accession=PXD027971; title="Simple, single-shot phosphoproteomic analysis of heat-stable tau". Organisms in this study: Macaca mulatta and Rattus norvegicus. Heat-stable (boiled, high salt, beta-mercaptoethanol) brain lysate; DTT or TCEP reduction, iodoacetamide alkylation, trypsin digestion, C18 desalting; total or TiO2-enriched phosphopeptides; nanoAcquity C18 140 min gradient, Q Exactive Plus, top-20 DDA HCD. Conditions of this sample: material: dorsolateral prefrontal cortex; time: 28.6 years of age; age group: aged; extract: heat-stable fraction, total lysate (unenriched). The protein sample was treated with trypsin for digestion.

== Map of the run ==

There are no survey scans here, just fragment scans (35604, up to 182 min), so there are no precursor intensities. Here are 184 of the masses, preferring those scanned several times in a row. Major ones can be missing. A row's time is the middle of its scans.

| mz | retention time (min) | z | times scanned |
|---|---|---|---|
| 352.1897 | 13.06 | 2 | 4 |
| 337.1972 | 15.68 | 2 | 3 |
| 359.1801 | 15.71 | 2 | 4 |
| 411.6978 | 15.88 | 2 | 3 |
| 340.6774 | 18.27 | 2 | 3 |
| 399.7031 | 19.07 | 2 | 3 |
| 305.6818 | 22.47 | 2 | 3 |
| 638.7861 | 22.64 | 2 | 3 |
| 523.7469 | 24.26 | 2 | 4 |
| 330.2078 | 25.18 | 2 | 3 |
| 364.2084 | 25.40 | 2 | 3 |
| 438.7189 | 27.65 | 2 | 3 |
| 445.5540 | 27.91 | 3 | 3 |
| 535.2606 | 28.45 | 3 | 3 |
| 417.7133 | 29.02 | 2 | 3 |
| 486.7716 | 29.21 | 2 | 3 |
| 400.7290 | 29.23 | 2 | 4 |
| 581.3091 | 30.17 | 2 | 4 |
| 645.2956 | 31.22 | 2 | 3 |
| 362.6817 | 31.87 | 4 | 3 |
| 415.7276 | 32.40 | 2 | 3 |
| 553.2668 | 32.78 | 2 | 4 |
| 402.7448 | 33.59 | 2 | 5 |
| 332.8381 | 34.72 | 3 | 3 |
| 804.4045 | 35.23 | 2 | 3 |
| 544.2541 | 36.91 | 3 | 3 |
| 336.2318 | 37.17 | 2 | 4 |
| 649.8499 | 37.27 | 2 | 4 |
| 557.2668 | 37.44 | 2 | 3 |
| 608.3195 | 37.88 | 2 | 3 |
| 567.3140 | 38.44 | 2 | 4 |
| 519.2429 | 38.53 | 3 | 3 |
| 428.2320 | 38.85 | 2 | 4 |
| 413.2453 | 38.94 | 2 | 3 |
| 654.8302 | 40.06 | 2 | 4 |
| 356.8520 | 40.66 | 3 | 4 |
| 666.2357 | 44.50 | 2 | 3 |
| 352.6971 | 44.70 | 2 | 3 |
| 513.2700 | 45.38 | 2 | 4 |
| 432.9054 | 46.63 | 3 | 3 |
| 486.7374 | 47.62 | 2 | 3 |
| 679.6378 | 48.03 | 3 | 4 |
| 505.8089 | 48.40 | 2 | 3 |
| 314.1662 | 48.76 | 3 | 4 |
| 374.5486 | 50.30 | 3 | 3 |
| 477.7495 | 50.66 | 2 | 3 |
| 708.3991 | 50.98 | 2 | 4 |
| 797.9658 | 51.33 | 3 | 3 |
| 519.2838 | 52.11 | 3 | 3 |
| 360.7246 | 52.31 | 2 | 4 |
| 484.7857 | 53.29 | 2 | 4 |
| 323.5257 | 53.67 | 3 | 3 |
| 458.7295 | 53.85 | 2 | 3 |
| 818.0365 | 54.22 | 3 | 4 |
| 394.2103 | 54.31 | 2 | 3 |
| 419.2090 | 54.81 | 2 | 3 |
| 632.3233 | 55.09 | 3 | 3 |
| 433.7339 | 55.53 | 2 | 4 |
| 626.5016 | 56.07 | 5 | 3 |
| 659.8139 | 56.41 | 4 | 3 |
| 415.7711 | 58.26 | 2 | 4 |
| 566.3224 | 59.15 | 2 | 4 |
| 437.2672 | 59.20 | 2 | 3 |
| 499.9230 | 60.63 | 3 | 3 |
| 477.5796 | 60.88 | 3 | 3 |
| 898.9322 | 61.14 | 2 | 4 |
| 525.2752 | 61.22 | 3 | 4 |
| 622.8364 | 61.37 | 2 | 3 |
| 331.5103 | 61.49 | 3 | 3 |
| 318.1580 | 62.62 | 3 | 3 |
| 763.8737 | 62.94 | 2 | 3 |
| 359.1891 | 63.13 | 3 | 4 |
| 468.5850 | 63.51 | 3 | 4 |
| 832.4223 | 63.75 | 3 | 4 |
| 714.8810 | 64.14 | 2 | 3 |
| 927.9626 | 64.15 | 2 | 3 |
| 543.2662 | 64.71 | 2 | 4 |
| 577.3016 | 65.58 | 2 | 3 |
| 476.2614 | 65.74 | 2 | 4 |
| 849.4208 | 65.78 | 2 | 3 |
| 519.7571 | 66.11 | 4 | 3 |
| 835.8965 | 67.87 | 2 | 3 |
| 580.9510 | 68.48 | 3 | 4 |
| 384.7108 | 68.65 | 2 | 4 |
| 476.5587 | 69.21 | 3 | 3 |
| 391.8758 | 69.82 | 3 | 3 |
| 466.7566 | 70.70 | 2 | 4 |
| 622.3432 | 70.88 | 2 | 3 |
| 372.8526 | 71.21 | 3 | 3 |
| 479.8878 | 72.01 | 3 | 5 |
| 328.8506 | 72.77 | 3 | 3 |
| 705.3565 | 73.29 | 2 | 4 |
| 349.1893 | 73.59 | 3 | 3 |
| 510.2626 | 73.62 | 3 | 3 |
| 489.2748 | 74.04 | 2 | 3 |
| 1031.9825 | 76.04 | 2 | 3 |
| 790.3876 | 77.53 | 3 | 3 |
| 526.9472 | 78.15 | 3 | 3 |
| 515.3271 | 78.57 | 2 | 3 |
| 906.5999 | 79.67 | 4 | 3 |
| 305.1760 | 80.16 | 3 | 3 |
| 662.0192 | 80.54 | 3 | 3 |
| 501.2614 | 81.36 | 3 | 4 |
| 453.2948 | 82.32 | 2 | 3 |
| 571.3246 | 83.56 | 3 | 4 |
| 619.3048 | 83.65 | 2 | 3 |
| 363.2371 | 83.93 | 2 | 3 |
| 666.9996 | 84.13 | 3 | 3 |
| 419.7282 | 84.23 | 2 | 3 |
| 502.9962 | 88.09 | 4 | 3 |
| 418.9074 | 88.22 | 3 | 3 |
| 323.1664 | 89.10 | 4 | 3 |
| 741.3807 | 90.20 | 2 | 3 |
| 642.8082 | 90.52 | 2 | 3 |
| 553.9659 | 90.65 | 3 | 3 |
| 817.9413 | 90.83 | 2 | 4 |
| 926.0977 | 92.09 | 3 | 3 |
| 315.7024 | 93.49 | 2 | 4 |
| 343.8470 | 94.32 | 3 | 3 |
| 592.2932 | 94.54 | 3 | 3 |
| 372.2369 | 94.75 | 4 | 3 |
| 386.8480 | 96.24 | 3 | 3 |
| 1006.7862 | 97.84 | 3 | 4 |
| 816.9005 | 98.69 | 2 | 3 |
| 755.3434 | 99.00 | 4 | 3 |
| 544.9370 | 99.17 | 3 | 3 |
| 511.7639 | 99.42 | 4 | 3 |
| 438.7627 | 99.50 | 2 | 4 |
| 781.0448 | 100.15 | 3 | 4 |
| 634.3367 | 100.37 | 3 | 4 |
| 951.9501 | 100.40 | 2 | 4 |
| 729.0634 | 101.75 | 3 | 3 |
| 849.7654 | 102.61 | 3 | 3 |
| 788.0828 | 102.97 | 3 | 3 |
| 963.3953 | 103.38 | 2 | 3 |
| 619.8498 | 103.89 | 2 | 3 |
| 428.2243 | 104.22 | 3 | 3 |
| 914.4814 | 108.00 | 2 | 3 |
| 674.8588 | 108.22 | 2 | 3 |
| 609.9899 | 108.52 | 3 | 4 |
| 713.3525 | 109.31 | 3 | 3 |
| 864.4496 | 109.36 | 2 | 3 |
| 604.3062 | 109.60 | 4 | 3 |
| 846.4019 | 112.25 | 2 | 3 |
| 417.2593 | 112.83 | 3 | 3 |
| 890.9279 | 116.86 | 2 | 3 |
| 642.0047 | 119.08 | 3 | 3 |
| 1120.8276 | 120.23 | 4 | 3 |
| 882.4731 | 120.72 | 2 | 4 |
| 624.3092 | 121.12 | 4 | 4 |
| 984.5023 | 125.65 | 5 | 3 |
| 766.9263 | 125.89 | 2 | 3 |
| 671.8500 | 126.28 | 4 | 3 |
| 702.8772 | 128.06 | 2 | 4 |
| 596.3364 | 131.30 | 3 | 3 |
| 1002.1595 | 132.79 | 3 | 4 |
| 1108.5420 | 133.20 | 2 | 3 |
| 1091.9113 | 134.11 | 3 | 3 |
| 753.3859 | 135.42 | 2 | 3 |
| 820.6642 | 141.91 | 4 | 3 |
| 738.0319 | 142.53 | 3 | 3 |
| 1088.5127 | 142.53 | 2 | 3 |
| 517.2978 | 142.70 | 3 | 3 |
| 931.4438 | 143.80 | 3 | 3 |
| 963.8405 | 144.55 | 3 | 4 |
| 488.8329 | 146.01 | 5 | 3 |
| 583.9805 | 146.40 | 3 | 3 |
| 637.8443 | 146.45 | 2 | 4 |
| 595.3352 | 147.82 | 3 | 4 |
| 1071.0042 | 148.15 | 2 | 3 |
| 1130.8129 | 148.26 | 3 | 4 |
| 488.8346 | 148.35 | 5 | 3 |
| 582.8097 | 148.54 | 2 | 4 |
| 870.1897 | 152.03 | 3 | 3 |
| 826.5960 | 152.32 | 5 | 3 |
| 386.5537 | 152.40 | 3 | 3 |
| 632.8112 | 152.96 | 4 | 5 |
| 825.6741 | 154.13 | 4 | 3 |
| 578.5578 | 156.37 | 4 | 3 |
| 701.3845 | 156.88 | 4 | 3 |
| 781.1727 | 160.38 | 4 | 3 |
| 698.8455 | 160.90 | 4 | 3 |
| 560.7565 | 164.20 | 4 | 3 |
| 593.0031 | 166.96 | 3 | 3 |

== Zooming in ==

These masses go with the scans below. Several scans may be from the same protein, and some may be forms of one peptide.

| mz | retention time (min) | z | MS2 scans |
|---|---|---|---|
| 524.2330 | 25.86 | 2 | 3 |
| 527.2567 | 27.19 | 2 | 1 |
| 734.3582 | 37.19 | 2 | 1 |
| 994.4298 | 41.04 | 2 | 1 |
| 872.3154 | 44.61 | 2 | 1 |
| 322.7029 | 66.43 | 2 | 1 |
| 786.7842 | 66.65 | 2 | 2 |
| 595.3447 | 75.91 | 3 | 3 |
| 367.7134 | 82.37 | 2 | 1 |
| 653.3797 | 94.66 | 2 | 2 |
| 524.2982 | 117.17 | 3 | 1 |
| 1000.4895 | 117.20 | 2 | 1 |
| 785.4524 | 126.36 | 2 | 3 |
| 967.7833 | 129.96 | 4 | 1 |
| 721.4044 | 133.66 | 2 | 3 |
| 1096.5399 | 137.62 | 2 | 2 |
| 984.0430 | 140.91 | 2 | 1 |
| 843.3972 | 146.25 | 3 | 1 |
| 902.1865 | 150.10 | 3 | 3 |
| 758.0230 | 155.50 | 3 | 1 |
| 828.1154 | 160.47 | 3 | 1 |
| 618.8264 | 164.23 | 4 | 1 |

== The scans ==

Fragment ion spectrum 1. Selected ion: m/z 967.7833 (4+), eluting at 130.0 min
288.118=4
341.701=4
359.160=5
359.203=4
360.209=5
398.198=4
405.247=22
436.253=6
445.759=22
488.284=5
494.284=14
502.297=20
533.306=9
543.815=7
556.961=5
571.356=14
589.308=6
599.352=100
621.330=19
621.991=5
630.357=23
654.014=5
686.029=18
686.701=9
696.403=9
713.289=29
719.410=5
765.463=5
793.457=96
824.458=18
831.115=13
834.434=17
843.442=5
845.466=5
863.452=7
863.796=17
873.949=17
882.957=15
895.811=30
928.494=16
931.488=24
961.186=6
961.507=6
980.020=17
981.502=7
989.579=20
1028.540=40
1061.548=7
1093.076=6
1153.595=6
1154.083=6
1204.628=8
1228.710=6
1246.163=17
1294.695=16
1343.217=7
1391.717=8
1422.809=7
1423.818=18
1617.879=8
ID: PVPPPPPPPLPPPPPPLGAPPPPPPSAPPVSTDTSSLRR, probability 0.90
Fragment matches: 360.209 -> y6++, 405.247 -> int. PPPL, 436.253 -> int. PPLGA, 488.284 -> b5, 502.297 -> int. PPPPL, 533.306 -> int. PPPLGA, 599.352 -> int. PPPPPL, 621.330 -> y18+++, 686.029 -> y20+++, 719.410 -> y6, 831.115 -> y25+++, 834.434 -> y7, 863.452 -> y26+++, 873.949 -> y17-H2O++, 882.957 -> y17++, 895.811 -> y27+++, 931.488 -> y18++, 980.020 -> y19++, 989.579 -> b10, 1028.540 -> y20++, 1246.163 -> y25++, 1294.695 -> y26++, 1343.217 -> y27++

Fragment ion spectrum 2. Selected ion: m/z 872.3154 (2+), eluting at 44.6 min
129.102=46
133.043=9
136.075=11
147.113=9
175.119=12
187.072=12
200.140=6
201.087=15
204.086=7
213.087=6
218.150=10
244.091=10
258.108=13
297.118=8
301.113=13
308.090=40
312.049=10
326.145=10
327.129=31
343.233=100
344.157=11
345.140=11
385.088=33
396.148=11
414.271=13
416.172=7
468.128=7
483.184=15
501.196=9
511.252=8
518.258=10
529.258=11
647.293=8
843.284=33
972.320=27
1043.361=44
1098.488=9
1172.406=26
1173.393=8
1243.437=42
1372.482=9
ID: GGEGAEAEAEKC(+57.02)SC(+57.02)C(+57.02)E, probability 0.99
Fragment matches: 133.043 -> immonium C(cam), 244.091 -> b3, 258.108 -> int. EGA, 301.113 -> b4, 308.090 -> y2, 468.128 -> y3, 483.184 -> b6-H2O, 501.196 -> b6, 843.284 -> y6, 972.320 -> y7, 1043.361 -> y8, 1172.406 -> y9, 1243.437 -> y10, 1372.482 -> y11

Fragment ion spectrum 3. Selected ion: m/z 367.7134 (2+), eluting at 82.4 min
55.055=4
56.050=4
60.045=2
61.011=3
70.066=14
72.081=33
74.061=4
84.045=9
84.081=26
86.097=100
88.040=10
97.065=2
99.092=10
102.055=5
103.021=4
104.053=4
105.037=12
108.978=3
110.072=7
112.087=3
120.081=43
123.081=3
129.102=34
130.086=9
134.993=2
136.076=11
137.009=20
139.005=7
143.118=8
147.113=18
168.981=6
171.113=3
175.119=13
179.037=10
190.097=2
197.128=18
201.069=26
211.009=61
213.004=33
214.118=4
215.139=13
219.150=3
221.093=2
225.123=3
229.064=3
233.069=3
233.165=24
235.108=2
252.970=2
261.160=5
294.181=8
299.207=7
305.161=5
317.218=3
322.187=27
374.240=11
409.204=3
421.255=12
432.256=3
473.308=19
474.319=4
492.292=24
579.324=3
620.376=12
ID: NVFGGIK, probability 0.98
Fragment matches: 72.081 -> immonium V, 84.081 -> immonium K-NH3, 86.097 -> immonium L/I, 120.081 -> immonium F, 129.102 -> y1-H2O, 130.086 -> y1-NH3, 147.113 -> y1, 214.118 -> b2, 261.160 -> y5++, 299.207 -> y3-H2O, 317.218 -> y3, 374.240 -> y4, 620.376 -> y6

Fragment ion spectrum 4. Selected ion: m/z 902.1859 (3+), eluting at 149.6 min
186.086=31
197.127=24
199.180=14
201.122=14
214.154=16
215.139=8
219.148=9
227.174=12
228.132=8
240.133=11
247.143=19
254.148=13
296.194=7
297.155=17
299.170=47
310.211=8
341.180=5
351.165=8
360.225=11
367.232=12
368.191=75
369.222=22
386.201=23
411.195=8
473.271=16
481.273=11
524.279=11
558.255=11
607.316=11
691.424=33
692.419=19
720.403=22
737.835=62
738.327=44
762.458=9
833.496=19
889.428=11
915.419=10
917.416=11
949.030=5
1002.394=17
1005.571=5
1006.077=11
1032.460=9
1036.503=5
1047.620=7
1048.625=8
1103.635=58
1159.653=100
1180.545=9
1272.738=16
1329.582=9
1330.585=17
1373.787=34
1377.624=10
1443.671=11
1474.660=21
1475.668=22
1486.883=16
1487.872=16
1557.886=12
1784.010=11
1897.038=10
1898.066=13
ID: NAISLPVIGGPQALTLPTAQAPPKPPR, probability 0.98
Fragment matches: 186.086 -> b2, 197.127 -> int. PV, 201.122 -> int. IS, 215.139 -> int. LT, 228.132 -> int. IGG, 297.155 -> int. PQA, 299.170 -> b3, 310.211 -> int. LPV, 367.232 -> int. PVIG, 368.191 -> b4-H2O, 369.222 -> y3, 386.201 -> b4, 481.273 -> b5-H2O, 691.424 -> y6, 762.458 -> y7, 949.030 -> y19++, 1005.571 -> y20++, 1006.077 -> y20++ iso1, 1103.635 -> y22++, 1159.653 -> y11, 1272.738 -> y12, 1373.787 -> y13, 1486.883 -> y14, 1557.886 -> y15, 1897.038 -> y19

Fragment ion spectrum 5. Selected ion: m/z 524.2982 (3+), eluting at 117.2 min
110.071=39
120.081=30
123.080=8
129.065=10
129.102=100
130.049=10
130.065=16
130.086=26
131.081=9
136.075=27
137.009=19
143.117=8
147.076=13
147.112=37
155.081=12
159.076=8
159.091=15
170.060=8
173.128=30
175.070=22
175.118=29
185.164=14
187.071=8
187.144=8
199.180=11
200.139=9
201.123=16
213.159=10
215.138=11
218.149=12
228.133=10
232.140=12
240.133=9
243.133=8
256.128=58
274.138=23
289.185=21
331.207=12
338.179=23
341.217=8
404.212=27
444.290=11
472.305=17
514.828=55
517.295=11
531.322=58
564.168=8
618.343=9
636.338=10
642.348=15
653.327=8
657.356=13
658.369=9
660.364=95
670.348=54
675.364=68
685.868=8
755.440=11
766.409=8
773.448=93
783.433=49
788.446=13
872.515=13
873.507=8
ID: KQNLGELIGTLN(+0.98)AAK, probability 0.99
Fragment matches: 120.081 -> b2-H2O++, 129.102 -> y1-H2O, 130.086 -> y1-NH3, 147.112 -> y1, 200.139 -> y2-H2O, 201.123 -> y2-NH3, 218.149 -> y2, 240.133 -> b2-NH3, 289.185 -> y3, 404.212 -> y4, 517.295 -> y5, 618.343 -> y6, 653.327 -> b6-NH3, 657.356 -> y7-H2O, 670.348 -> b6, 675.364 -> y7, 755.440 -> a7, 766.409 -> b7-NH3, 783.433 -> b7, 788.446 -> y8

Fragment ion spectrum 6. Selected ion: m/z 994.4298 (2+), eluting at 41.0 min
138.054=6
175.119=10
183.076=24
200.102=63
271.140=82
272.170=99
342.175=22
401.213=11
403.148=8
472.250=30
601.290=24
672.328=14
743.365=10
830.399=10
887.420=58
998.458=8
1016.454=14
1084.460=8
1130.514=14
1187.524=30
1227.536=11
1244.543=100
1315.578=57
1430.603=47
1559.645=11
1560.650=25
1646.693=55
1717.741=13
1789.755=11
ID: AQAASEDAGGNEGSAAEAEPR, probability 0.99
Fragment matches: 175.119 -> y1, 183.076 -> b2-NH3, 200.102 -> b2, 271.140 -> b3, 272.170 -> y2, 342.175 -> b4, 401.213 -> y3, 472.250 -> y4, 601.290 -> y5, 672.328 -> y6, 743.365 -> y7, 830.399 -> y8, 887.420 -> y9, 998.458 -> y10-H2O, 1016.454 -> y10, 1130.514 -> y11, 1187.524 -> y12, 1227.536 -> y13-NH3, 1244.543 -> y13, 1315.578 -> y14, 1430.603 -> y15, 1559.645 -> y16, 1646.693 -> y17, 1717.741 -> y18

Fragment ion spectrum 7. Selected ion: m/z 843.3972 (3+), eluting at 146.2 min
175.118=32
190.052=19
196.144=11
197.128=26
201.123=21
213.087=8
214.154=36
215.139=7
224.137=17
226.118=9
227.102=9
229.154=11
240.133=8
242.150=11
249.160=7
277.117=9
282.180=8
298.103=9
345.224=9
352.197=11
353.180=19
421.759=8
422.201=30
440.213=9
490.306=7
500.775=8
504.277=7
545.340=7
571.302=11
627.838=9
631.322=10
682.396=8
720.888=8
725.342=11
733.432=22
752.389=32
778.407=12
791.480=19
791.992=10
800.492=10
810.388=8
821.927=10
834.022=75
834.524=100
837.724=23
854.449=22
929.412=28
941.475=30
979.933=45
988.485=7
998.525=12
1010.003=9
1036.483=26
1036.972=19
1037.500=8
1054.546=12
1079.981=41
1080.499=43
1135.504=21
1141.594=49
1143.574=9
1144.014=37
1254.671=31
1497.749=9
ID: no reliable match

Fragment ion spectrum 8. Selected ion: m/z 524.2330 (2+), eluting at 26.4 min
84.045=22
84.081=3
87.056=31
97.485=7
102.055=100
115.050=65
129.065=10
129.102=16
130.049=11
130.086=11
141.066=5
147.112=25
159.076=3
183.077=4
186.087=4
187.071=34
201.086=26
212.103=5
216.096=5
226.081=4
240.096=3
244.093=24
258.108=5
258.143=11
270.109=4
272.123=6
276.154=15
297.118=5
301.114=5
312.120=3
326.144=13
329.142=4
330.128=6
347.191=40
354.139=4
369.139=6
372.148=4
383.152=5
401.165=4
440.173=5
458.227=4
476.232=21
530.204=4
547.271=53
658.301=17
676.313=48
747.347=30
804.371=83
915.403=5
Compared with scan 2, the neutral mass is about 696.16 Da lighter. Shared peaks include that scan's b3 and b4. Moved by the same mass: that scan's y7 to 276.154 (y2 here), y8 to 347.191 (y3 here), y9 to 476.232 (y4 here), y10 to 547.271 (y5 here), y11 to 676.313 (y6 here).
ID: GGEGAEAEAEK, probability 0.99
Fragment matches: 84.045 -> immonium E-H2O, 84.081 -> immonium K-NH3, 87.056 -> a2, 102.055 -> immonium E, 115.050 -> b2, 129.065 -> int. GA, 129.102 -> y1-H2O, 130.086 -> y1-NH3, 147.112 -> y1, 159.076 -> int. GE-CO, 183.077 -> int. AE-H2O, 187.071 -> int. GE, 201.086 -> int. AE, 216.096 -> a3, 226.081 -> b3-H2O, 240.096 -> int. EGA-H2O, 244.093 -> b3, 258.108 -> int. EGA, 258.143 -> y2-H2O, 272.123 -> int. AEA, 276.154 -> y2, 301.114 -> b4, 312.120 -> int. EAE-H2O, 329.142 -> int. GAEA, 330.128 -> int. EAE, 347.191 -> y3, 354.139 -> b5-H2O, 372.148 -> b5, 401.165 -> int. AEAE, 458.227 -> y4-H2O, 476.232 -> y4, 547.271 -> y5, 658.301 -> y6-H2O, 676.313 -> y6, 747.347 -> y7, 804.371 -> y8, 915.403 -> y9-H2O

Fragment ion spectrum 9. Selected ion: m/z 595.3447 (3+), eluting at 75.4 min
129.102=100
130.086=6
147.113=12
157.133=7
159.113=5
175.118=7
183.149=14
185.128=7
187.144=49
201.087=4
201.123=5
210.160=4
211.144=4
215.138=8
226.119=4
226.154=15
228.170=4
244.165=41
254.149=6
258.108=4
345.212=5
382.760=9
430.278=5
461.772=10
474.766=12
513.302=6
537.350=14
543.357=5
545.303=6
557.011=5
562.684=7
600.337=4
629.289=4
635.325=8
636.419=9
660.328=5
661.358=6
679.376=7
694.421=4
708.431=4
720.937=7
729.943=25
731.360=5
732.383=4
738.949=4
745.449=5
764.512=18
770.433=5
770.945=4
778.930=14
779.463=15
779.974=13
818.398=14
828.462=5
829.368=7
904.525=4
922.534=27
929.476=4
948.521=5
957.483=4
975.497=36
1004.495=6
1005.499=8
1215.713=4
ID: no confident match

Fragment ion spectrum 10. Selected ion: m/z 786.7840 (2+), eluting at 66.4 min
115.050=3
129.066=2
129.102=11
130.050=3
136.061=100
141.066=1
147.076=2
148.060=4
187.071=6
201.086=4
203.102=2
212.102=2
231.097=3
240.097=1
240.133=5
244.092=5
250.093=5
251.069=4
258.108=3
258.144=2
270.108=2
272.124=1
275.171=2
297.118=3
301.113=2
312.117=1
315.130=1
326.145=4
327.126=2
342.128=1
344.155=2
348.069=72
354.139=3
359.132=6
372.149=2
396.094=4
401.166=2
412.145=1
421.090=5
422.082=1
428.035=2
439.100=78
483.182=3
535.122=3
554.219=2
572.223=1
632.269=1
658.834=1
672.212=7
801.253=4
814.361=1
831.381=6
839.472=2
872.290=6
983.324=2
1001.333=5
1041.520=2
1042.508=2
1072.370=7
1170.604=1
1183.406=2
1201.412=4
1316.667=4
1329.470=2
Compared with scan 2, the neutral mass is about 171.06 Da lighter. Shared peaks include scan 2's b3 and b4. Moved by the same mass: scan 2's y6 to 672.212, y7 to 801.253, y8 to 872.290, y9 to 1001.333, y10 to 1072.370.
ID: GGEGAEAEAEKCSCCE, probability 0.99
Fragment matches: 115.050 -> b2, 130.050 -> y1-H2O, 148.060 -> y1, 244.092 -> b3, 251.069 -> y2, 301.113 -> b4, 344.155 -> a5, 354.139 -> b5-H2O, 372.149 -> b5, 483.182 -> b6-H2O, 554.219 -> b7-H2O, 572.223 -> b7, 672.212 -> y6, 801.253 -> y7, 872.290 -> y8, 983.324 -> y9-H2O, 1001.333 -> y9, 1072.370 -> y10, 1183.406 -> y11-H2O, 1201.412 -> y11, 1329.470 -> y13

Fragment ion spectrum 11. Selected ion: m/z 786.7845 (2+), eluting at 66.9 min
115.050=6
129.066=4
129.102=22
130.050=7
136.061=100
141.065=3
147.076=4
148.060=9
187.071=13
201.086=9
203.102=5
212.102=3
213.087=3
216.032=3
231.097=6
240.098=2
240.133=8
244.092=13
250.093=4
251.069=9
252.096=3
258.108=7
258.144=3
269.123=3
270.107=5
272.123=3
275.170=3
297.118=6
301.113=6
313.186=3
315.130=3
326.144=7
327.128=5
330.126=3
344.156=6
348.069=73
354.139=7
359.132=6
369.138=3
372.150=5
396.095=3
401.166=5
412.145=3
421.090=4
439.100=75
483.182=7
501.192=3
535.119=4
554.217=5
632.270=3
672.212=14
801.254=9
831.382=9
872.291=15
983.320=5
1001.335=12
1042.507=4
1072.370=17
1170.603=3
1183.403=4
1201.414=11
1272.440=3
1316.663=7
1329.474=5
Same precursor as scan 10. Recurring here: scan 10's y2, y6, y7, y8, y9, y10, y11 and y13.
ID: GGEGAEAEAEKCSCCE, probability 0.99
Fragment matches: 115.050 -> b2, 130.050 -> y1-H2O, 148.060 -> y1, 240.098 -> int. EGA-H2O, 244.092 -> b3, 251.069 -> y2, 258.108 -> int. EGA, 272.123 -> int. AEA, 301.113 -> b4, 315.130 -> int. GEGA, 330.126 -> int. EAE, 344.156 -> a5, 354.139 -> b5-H2O, 372.150 -> b5, 401.166 -> int. AEAE, 483.182 -> b6-H2O, 501.192 -> b6, 554.217 -> b7-H2O, 672.212 -> y6, 801.254 -> y7, 872.291 -> y8, 983.320 -> y9-H2O, 1001.335 -> y9, 1072.370 -> y10, 1183.403 -> y11-H2O, 1201.414 -> y11, 1272.440 -> y12, 1329.474 -> y13

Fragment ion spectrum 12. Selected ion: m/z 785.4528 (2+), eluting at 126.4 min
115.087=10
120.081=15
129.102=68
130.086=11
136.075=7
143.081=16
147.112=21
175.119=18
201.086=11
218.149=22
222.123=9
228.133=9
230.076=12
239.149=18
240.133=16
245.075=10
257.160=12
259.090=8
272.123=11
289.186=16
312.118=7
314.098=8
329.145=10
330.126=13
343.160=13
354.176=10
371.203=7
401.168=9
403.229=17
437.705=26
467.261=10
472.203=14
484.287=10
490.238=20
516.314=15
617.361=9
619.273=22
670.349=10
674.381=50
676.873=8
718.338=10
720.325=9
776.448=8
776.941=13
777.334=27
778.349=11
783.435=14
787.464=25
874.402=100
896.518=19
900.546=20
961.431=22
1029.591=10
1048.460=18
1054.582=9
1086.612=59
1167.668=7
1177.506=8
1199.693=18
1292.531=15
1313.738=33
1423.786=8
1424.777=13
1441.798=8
Relative to scan 5, the neutral mass is about 0.98 Da lighter. Recurring here: scan 5's b6, b7, y1, y2 and y3. Shifted by that mass: that scan's y4 to 403.229, y5 to 516.314, y6 to 617.361, y7 to 674.381, y8 to 787.464.
ID: KQNLGELIGTLNAAK, probability 0.99
Fragment matches: 115.087 -> int. AA-CO, 129.102 -> y1-H2O, 130.086 -> y1-NH3, 143.081 -> int. AA, 147.112 -> y1, 218.149 -> y2, 228.133 -> int. NL, 239.149 -> b2-H2O, 240.133 -> b2-NH3, 257.160 -> b2, 289.186 -> y3, 354.176 -> b3-NH3, 371.203 -> b3, 403.229 -> y4, 467.261 -> b4-NH3, 484.287 -> b4, 516.314 -> y5, 617.361 -> y6, 670.349 -> b6, 674.381 -> y7, 676.873 -> b13++, 776.448 -> parent-H2O++, 776.941 -> parent-NH3++, 783.435 -> b7, 787.464 -> y8, 896.518 -> b8, 900.546 -> y9, 1029.591 -> y10, 1054.582 -> b10, 1086.612 -> y11, 1167.668 -> b11, 1199.693 -> y12, 1313.738 -> y13, 1423.786 -> b14, 1424.777 -> y14-NH3, 1441.798 -> y14

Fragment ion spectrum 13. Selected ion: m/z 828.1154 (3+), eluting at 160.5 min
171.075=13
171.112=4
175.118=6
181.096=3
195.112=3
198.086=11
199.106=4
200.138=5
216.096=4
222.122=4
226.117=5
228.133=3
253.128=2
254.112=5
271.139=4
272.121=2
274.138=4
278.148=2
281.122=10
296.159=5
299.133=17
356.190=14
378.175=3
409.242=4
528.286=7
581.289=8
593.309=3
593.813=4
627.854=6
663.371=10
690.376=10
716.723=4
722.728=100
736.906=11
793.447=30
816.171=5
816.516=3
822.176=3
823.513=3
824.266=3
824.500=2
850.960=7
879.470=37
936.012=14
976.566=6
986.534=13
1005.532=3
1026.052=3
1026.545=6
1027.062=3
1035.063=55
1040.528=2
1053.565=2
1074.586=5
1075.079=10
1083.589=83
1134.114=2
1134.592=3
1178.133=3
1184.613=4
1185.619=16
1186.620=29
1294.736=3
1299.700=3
ID: GASTPPTLGDLFAGGFPVLRPAGQR, probability 0.99
Fragment matches: 171.112 -> int. LG, 175.118 -> y1, 181.096 -> int. TP-H2O, 195.112 -> int. PP, 198.086 -> b3-H2O, 199.106 -> int. TP, 216.096 -> b3, 226.117 -> int. PAG, 278.148 -> int. TPP-H2O, 296.159 -> int. TPP, 299.133 -> b4-H2O, 409.242 -> int. PPTL, 528.286 -> y5, 581.289 -> int. PPTLGD, 627.854 -> y12++, 663.371 -> y13++, 736.906 -> y14++, 793.447 -> y15++, 850.960 -> y16++, 879.470 -> y17++, 936.012 -> y18++, 976.566 -> y9-NH3, 986.534 -> y19++, 1026.052 -> y20-H2O++, 1026.545 -> b21++, 1035.063 -> y20++, 1074.586 -> y21-H2O++, 1075.079 -> y21-NH3++, 1083.589 -> y21++, 1134.114 -> y22++

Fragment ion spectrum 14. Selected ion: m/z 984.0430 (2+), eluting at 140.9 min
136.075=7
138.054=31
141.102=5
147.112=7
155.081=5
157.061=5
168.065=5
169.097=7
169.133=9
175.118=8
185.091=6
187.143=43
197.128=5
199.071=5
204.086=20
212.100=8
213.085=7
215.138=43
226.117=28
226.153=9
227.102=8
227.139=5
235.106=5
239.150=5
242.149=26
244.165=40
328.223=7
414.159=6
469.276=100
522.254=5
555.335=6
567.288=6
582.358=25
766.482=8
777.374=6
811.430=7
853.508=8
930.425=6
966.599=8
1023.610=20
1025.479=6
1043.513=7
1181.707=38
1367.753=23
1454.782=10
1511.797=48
ID: TILQGSGEGTGLSALLPQPK, probability 0.99
Fragment matches: 147.112 -> y1, 187.143 -> a2, 197.128 -> b2-H2O, 215.138 -> b2, 226.117 -> int. PQ, 226.153 -> y2-H2O, 227.139 -> y2-NH3, 242.149 -> int. LQ, 244.165 -> y2, 328.223 -> b3, 469.276 -> y4, 582.358 -> y5, 766.482 -> y7, 811.430 -> y17-H2O++, 853.508 -> y8, 966.599 -> y9, 1023.610 -> y10, 1367.753 -> y14, 1454.782 -> y15, 1511.797 -> y16

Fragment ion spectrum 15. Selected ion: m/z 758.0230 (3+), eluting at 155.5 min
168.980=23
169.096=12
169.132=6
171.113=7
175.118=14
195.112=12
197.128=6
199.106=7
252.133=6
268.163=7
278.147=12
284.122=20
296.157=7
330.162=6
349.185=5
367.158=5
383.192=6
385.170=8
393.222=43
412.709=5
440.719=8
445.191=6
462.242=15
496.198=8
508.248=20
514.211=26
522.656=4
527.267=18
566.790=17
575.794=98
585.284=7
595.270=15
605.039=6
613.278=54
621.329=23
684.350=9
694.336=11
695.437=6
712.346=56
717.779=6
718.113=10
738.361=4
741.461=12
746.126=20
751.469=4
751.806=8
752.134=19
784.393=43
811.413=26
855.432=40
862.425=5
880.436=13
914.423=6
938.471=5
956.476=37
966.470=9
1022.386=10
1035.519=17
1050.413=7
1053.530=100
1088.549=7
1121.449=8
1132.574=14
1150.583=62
ID: VPADT(+79.97)EVVC(+57.02)APPTAYIDFAR, probability 0.90
Fragment matches: 169.096 -> int. PA, 169.132 -> a2, 171.113 -> int. PT-CO, 175.118 -> y1, 195.112 -> int. PP, 197.128 -> b2, 199.106 -> int. PT, 268.163 -> b3, 278.147 -> int. PPT-H2O, 284.122 -> int. PAD, 296.157 -> int. PPT, 383.192 -> b4, 393.222 -> y3, 508.248 -> y4, 527.267 -> y9++, 566.790 -> y10-H2O++, 575.794 -> y10++, 595.270 -> b6-H3PO4, 621.329 -> y5, 694.336 -> b7-H3PO4, 784.393 -> y6, 855.432 -> y7, 938.471 -> y8-H2O, 956.476 -> y8, 1035.519 -> y9-H2O, 1053.530 -> y9, 1132.574 -> y10-H2O, 1150.583 -> y10

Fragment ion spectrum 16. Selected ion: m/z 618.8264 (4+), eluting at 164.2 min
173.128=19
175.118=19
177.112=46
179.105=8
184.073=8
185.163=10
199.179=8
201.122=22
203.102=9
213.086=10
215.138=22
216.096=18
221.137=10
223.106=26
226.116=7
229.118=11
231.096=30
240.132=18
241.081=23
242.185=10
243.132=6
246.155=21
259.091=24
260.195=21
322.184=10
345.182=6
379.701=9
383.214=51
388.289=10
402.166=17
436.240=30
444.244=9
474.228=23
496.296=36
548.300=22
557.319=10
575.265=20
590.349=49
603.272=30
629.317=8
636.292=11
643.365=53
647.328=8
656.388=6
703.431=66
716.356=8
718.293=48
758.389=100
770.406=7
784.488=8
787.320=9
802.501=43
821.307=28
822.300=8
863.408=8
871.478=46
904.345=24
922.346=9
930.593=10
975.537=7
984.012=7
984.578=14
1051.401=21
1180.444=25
ID: VTSEDLILIGNELDLAC(+57.02)GDRIR, probability 0.35 / something else, probability 0.65
Fragment matches: 173.128 -> a2, 175.118 -> y1, 201.122 -> b2, 716.356 -> y12++, 758.389 -> b7, 871.478 -> b8, 984.578 -> b9

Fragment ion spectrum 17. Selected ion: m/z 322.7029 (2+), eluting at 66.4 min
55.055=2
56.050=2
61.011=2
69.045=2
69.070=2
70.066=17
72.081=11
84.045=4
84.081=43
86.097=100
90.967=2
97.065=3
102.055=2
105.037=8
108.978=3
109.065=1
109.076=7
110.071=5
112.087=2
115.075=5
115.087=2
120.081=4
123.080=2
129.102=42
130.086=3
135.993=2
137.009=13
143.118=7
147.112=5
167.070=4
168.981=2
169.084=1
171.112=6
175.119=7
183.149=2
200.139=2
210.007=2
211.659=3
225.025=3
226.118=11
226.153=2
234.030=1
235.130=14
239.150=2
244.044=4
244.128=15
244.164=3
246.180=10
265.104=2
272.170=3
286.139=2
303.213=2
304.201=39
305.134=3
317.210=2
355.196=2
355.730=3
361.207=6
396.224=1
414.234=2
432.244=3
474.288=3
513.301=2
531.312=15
ID: LGLVSVG, probability 0.85 / something else, probability 0.15
Fragment matches: 72.081 -> immonium V, 86.097 -> immonium L/I, 143.118 -> a2, 171.112 -> b2, 244.128 -> y3-H2O, 361.207 -> y4, 474.288 -> y5, 513.301 -> y6-H2O, 531.312 -> y6

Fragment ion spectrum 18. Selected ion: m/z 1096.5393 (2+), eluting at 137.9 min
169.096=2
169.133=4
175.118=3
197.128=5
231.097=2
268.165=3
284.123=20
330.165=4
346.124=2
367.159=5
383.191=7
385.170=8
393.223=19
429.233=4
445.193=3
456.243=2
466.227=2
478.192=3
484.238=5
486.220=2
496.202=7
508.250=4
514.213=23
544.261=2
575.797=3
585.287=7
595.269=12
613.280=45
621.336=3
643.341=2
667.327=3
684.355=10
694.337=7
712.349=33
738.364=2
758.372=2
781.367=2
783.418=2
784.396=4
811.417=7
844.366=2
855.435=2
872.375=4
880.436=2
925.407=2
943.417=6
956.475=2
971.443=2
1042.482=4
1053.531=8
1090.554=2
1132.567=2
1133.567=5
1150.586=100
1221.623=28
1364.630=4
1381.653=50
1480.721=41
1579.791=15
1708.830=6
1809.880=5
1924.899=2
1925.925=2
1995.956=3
Relative to scan 15, this peptide measures about 79.98 Da lighter. The peaks in common include that scan's y4, y5, y6, y7, y8, y9, y10 and y10++.
ID: VPADTEVVC(+57.02)APPTAYIDFAR, probability 0.99
Fragment matches: 169.096 -> int. PA, 169.133 -> a2, 175.118 -> y1, 197.128 -> b2, 231.097 -> int. TE, 268.165 -> b3, 284.123 -> int. PAD, 330.165 -> int. TEV, 346.124 -> int. DTE, 383.191 -> b4, 385.170 -> int. PADT, 393.223 -> y3, 429.233 -> int. TEVV, 445.193 -> int. DTEV, 456.243 -> a5, 466.227 -> b5-H2O, 484.238 -> b5, 508.250 -> y4, 514.213 -> int. PADTE, 575.797 -> y10++, 585.287 -> a6, 595.269 -> b6-H2O, 613.280 -> b6, 621.336 -> y5, 643.341 -> int. PPTAYI, 684.355 -> a7, 694.337 -> b7-H2O, 712.349 -> b7, 783.418 -> a8, 784.396 -> y6, 811.417 -> b8, 855.435 -> y7, 956.475 -> y8, 971.443 -> b9, 1042.482 -> b10, 1053.531 -> y9, 1132.567 -> y10-H2O, 1133.567 -> y10-NH3, 1150.586 -> y10, 1221.623 -> y11, 1364.630 -> y12-NH3, 1381.653 -> y12, 1480.721 -> y13, 1579.791 -> y14, 1708.830 -> y15, 1809.880 -> y16, 1924.899 -> y17, 1995.956 -> y18

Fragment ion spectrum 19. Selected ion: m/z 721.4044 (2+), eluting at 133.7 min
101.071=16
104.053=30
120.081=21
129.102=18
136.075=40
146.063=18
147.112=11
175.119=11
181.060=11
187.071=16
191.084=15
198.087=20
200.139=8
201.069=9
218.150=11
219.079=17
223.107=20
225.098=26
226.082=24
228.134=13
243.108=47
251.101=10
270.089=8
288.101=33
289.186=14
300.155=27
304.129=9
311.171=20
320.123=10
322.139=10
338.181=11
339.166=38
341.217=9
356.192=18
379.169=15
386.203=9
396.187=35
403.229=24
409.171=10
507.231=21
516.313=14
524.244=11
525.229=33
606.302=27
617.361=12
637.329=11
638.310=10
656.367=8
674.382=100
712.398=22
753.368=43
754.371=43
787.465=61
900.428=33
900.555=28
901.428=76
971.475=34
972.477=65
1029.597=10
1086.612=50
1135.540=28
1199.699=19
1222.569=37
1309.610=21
Relative to scan 12, the neutral mass is about 128.10 Da lighter. Recurring here: that scan's y5, y6, y7, y8, y9, y10, y11 and y12. Moved by the same mass: that scan's b3 to 243.108 (b2 here), b4 to 356.192 (b3 here).
ID: QNLGELIGTLNAAK, probability 0.99
Fragment matches: 101.071 -> a1, 129.102 -> y1-H2O, 147.112 -> y1, 187.071 -> int. GE, 200.139 -> y2-H2O, 218.150 -> y2, 225.098 -> b2-H2O, 226.082 -> b2-NH3, 228.134 -> int. NL, 243.108 -> b2, 289.186 -> y3, 300.155 -> int. LGE, 338.181 -> b3-H2O, 339.166 -> b3-NH3, 356.192 -> b3, 386.203 -> y4-NH3, 396.187 -> b4-NH3, 403.229 -> y4, 516.313 -> y5, 524.244 -> b5-H2O, 525.229 -> b5-NH3, 617.361 -> y6, 637.329 -> b6-H2O, 638.310 -> b6-NH3, 656.367 -> y7-H2O, 674.382 -> y7, 712.398 -> parent-H2O++, 787.465 -> y8, 900.555 -> y9, 1029.597 -> y10, 1086.612 -> y11, 1199.699 -> y12

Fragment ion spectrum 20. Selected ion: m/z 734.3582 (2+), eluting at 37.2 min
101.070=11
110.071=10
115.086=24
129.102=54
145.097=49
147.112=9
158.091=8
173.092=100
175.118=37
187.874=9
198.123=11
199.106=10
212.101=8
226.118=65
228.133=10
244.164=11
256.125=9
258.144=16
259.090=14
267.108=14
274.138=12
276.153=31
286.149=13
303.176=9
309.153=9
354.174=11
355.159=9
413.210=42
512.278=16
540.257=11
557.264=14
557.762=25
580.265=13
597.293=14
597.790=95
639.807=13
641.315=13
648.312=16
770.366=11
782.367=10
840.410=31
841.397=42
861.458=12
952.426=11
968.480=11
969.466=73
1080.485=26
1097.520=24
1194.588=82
ID: TATPQEAQEVHEK, probability 0.99
Fragment matches: 101.070 -> immonium Q, 110.071 -> immonium H, 129.102 -> y1-H2O, 145.097 -> a2, 147.112 -> y1, 173.092 -> b2, 198.123 -> int. PQ-CO, 199.106 -> int. TP, 226.118 -> int. PQ, 256.125 -> b3-H2O, 258.144 -> y2-H2O, 267.108 -> int. HE, 274.138 -> b3, 276.153 -> y2, 355.159 -> int. PQE, 413.210 -> y3, 512.278 -> y4, 540.257 -> y9-H2O++, 597.790 -> y10++, 639.807 -> y11-NH3++, 641.315 -> y5, 648.312 -> y11++, 840.410 -> y7, 952.426 -> y8-NH3, 969.466 -> y8, 1080.485 -> y9-NH3, 1097.520 -> y9, 1194.588 -> y10

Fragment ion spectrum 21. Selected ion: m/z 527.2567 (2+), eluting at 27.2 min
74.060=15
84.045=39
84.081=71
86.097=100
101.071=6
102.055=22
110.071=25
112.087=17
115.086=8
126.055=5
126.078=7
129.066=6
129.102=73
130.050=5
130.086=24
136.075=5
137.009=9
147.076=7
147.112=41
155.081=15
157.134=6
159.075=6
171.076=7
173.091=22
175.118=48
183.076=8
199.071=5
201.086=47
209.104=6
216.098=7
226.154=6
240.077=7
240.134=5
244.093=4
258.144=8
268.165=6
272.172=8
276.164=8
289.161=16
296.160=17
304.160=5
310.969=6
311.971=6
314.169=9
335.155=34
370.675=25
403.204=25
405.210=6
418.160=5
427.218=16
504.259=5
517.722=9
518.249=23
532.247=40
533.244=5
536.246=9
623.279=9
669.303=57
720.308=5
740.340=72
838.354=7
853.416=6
ID: EAIAHENNR, probability 0.99
Fragment matches: 84.045 -> immonium E-H2O, 86.097 -> immonium L/I, 102.055 -> a1, 110.071 -> immonium H, 112.087 -> immonium R-NH3, 173.091 -> a2, 175.118 -> y1, 183.076 -> b2-H2O, 201.086 -> b2, 209.104 -> int. AH, 216.098 -> int. EN-CO, 244.093 -> int. EN, 289.161 -> y2, 296.160 -> b3-H2O, 314.169 -> b3, 335.155 -> y5++, 370.675 -> y6++, 403.204 -> y3, 427.218 -> y7++, 504.259 -> b5-H2O, 518.249 -> parent-H2O++, 532.247 -> y4, 669.303 -> y5, 740.340 -> y6, 853.416 -> y7

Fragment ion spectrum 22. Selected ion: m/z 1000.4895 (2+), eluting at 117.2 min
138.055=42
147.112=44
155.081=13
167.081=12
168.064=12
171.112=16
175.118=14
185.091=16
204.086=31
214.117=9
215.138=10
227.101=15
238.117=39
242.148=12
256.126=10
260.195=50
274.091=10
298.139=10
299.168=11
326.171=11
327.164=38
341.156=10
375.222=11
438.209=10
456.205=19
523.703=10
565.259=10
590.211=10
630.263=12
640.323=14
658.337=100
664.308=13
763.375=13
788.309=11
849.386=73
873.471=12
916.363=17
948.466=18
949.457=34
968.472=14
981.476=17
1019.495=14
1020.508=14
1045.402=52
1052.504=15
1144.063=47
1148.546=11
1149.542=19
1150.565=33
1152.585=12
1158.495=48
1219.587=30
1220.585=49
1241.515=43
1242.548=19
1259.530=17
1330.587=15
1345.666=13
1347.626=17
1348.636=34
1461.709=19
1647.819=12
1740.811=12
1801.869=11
ID: TPGPWLQ(+0.98)AEAVGQSSDDIK, probability 0.98
Fragment matches: 147.112 -> y1, 171.112 -> a2, 238.117 -> b3-H2O, 256.126 -> b3, 260.195 -> y2, 375.222 -> y3, 664.308 -> y6, 763.375 -> b7-H2O, 849.386 -> y8, 948.466 -> y9, 981.476 -> b9, 1019.495 -> y10, 1020.508 -> y10 iso1, 1052.504 -> b10, 1148.546 -> y11, 1219.587 -> y12, 1330.587 -> y13-H2O, 1348.636 -> y13, 1461.709 -> y14, 1647.819 -> y15, 1801.869 -> y17

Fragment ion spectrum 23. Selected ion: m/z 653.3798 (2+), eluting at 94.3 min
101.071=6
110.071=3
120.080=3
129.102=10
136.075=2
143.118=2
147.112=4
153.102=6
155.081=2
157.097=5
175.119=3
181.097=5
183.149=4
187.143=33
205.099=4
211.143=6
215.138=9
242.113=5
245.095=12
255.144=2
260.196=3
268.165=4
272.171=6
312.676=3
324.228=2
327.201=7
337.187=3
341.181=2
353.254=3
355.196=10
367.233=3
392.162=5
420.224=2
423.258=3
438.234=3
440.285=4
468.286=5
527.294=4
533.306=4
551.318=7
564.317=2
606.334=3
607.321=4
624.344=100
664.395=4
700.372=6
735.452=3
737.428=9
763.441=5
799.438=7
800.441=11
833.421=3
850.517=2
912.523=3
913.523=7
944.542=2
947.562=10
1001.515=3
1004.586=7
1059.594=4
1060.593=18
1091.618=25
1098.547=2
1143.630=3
ID: TISGPLIPPASPR, probability 0.99
Fragment matches: 155.081 -> int. GP, 175.119 -> y1, 183.149 -> int. PL-CO, 187.143 -> a2, 211.143 -> int. PL, 215.138 -> b2, 242.113 -> int. SGP, 255.144 -> y2-NH3, 268.165 -> int. GPL, 272.171 -> y2, 312.676 -> y6++, 324.228 -> int. PLI, 341.181 -> b4-H2O, 355.196 -> int. ISGP, 438.234 -> b5-H2O, 527.294 -> y5, 551.318 -> b6-H2O, 606.334 -> y6-H2O, 607.321 -> y6-NH3, 624.344 -> y6, 664.395 -> b7-H2O, 737.428 -> y7, 850.517 -> y8, 947.562 -> b10, 1004.586 -> y10, 1091.618 -> y11
Probably co-isolated: PM(+15.99)FIVNTNVPR, 2+, precursor 652.34. Ions: 245.095 -> b2, 392.162 -> b3, 700.372 -> y6, 799.438 -> y7, 912.523 -> y8, 1059.594 -> y9

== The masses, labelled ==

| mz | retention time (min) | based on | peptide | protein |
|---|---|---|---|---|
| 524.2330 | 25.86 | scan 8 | GGEGAEAEAEK | MT3 |
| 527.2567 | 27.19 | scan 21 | EAIAHENNR | Gamma-soluble NSF attachment protein (F6Z0B6) |
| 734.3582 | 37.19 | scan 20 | TATPQEAQEVHEK | TPI1 (or a close relative) |
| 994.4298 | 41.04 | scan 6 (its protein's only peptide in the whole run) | AQAASEDAGGNEGSAAEAEPR | EIF3B (rests on one peptide) |
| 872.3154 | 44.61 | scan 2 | GGEGAEAEAEKC(+57.02)SC(+57.02)C(+57.02)E | MT3 |
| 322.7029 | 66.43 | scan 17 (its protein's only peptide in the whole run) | LGLVSVG | RCG61196 (A6KE19) (rests on one peptide) |
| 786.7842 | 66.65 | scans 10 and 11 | GGEGAEAEAEKCSCCE | MT3 |
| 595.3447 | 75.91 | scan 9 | no label | - |
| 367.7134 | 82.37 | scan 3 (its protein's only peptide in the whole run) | NVFGGIK | Ig-like domain-containing protein (F6YVT1) (rests on one peptide) |
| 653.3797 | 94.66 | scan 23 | TISGPLIPPASPR | WIPF3 |
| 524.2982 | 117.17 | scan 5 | KQNLGELIGTLN(+0.98)AAK | TPI1 |
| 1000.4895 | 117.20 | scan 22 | TPGPWLQ(+0.98)AEAVGQSSDDIK | WIPF3 |
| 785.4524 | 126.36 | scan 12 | KQNLGELIGTLNAAK | TPI1 |
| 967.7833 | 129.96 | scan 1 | PVPPPPPPPLPPPPPPLGAPPPPPPSAPPVSTDTSSLRR | WIPF3 |
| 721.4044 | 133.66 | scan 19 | QNLGELIGTLNAAK | TPI1 |
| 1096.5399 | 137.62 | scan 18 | VPADTEVVC(+57.02)APPTAYIDFAR | TPI1 |
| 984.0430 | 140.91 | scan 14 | TILQGSGEGTGLSALLPQPK | PRCC |
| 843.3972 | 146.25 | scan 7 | no label | - |
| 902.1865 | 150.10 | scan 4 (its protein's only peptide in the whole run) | NAISLPVIGGPQALTLPTAQAPPKPPR | Cdc42 effector protein 2 (A0A8J8XHU7) (rests on one peptide) |
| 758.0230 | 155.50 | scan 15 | VPADT(+79.97)EVVC(+57.02)APPTAYIDFAR | TPI1 |
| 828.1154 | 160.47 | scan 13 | GASTPPTLGDLFAGGFPVLRPAGQR | WIPF3 |
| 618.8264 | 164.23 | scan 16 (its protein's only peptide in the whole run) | VTSEDLILIGNELDLAC(+57.02)GDRIR (only a guess) | MRPL21, if the peptide is right (rests on one peptide) |

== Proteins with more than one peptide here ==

- Scans 1, 13, 22 and 23: 4 peptides of WAS/WASL interacting protein family member 3 (WIPF3, A0A1D5RB54). These scans cover residues 2-40, 91-115, 139-151 and 453-471 of its 483 residues.
- Scans 2, 8, 10 and 11: 2 peptides of Metallothionein (MT3, F7C8V1). These scans cover residues 53-68 of its 68 residues.
- Scans 5, 12, 15, 18, 19 and 20: 4 peptides of Triosephosphate isomerase (TPI1, P15426). These scans cover residues 19-53 and 176-188 of its 249 residues. 1 of the peptides could also come from a close relative.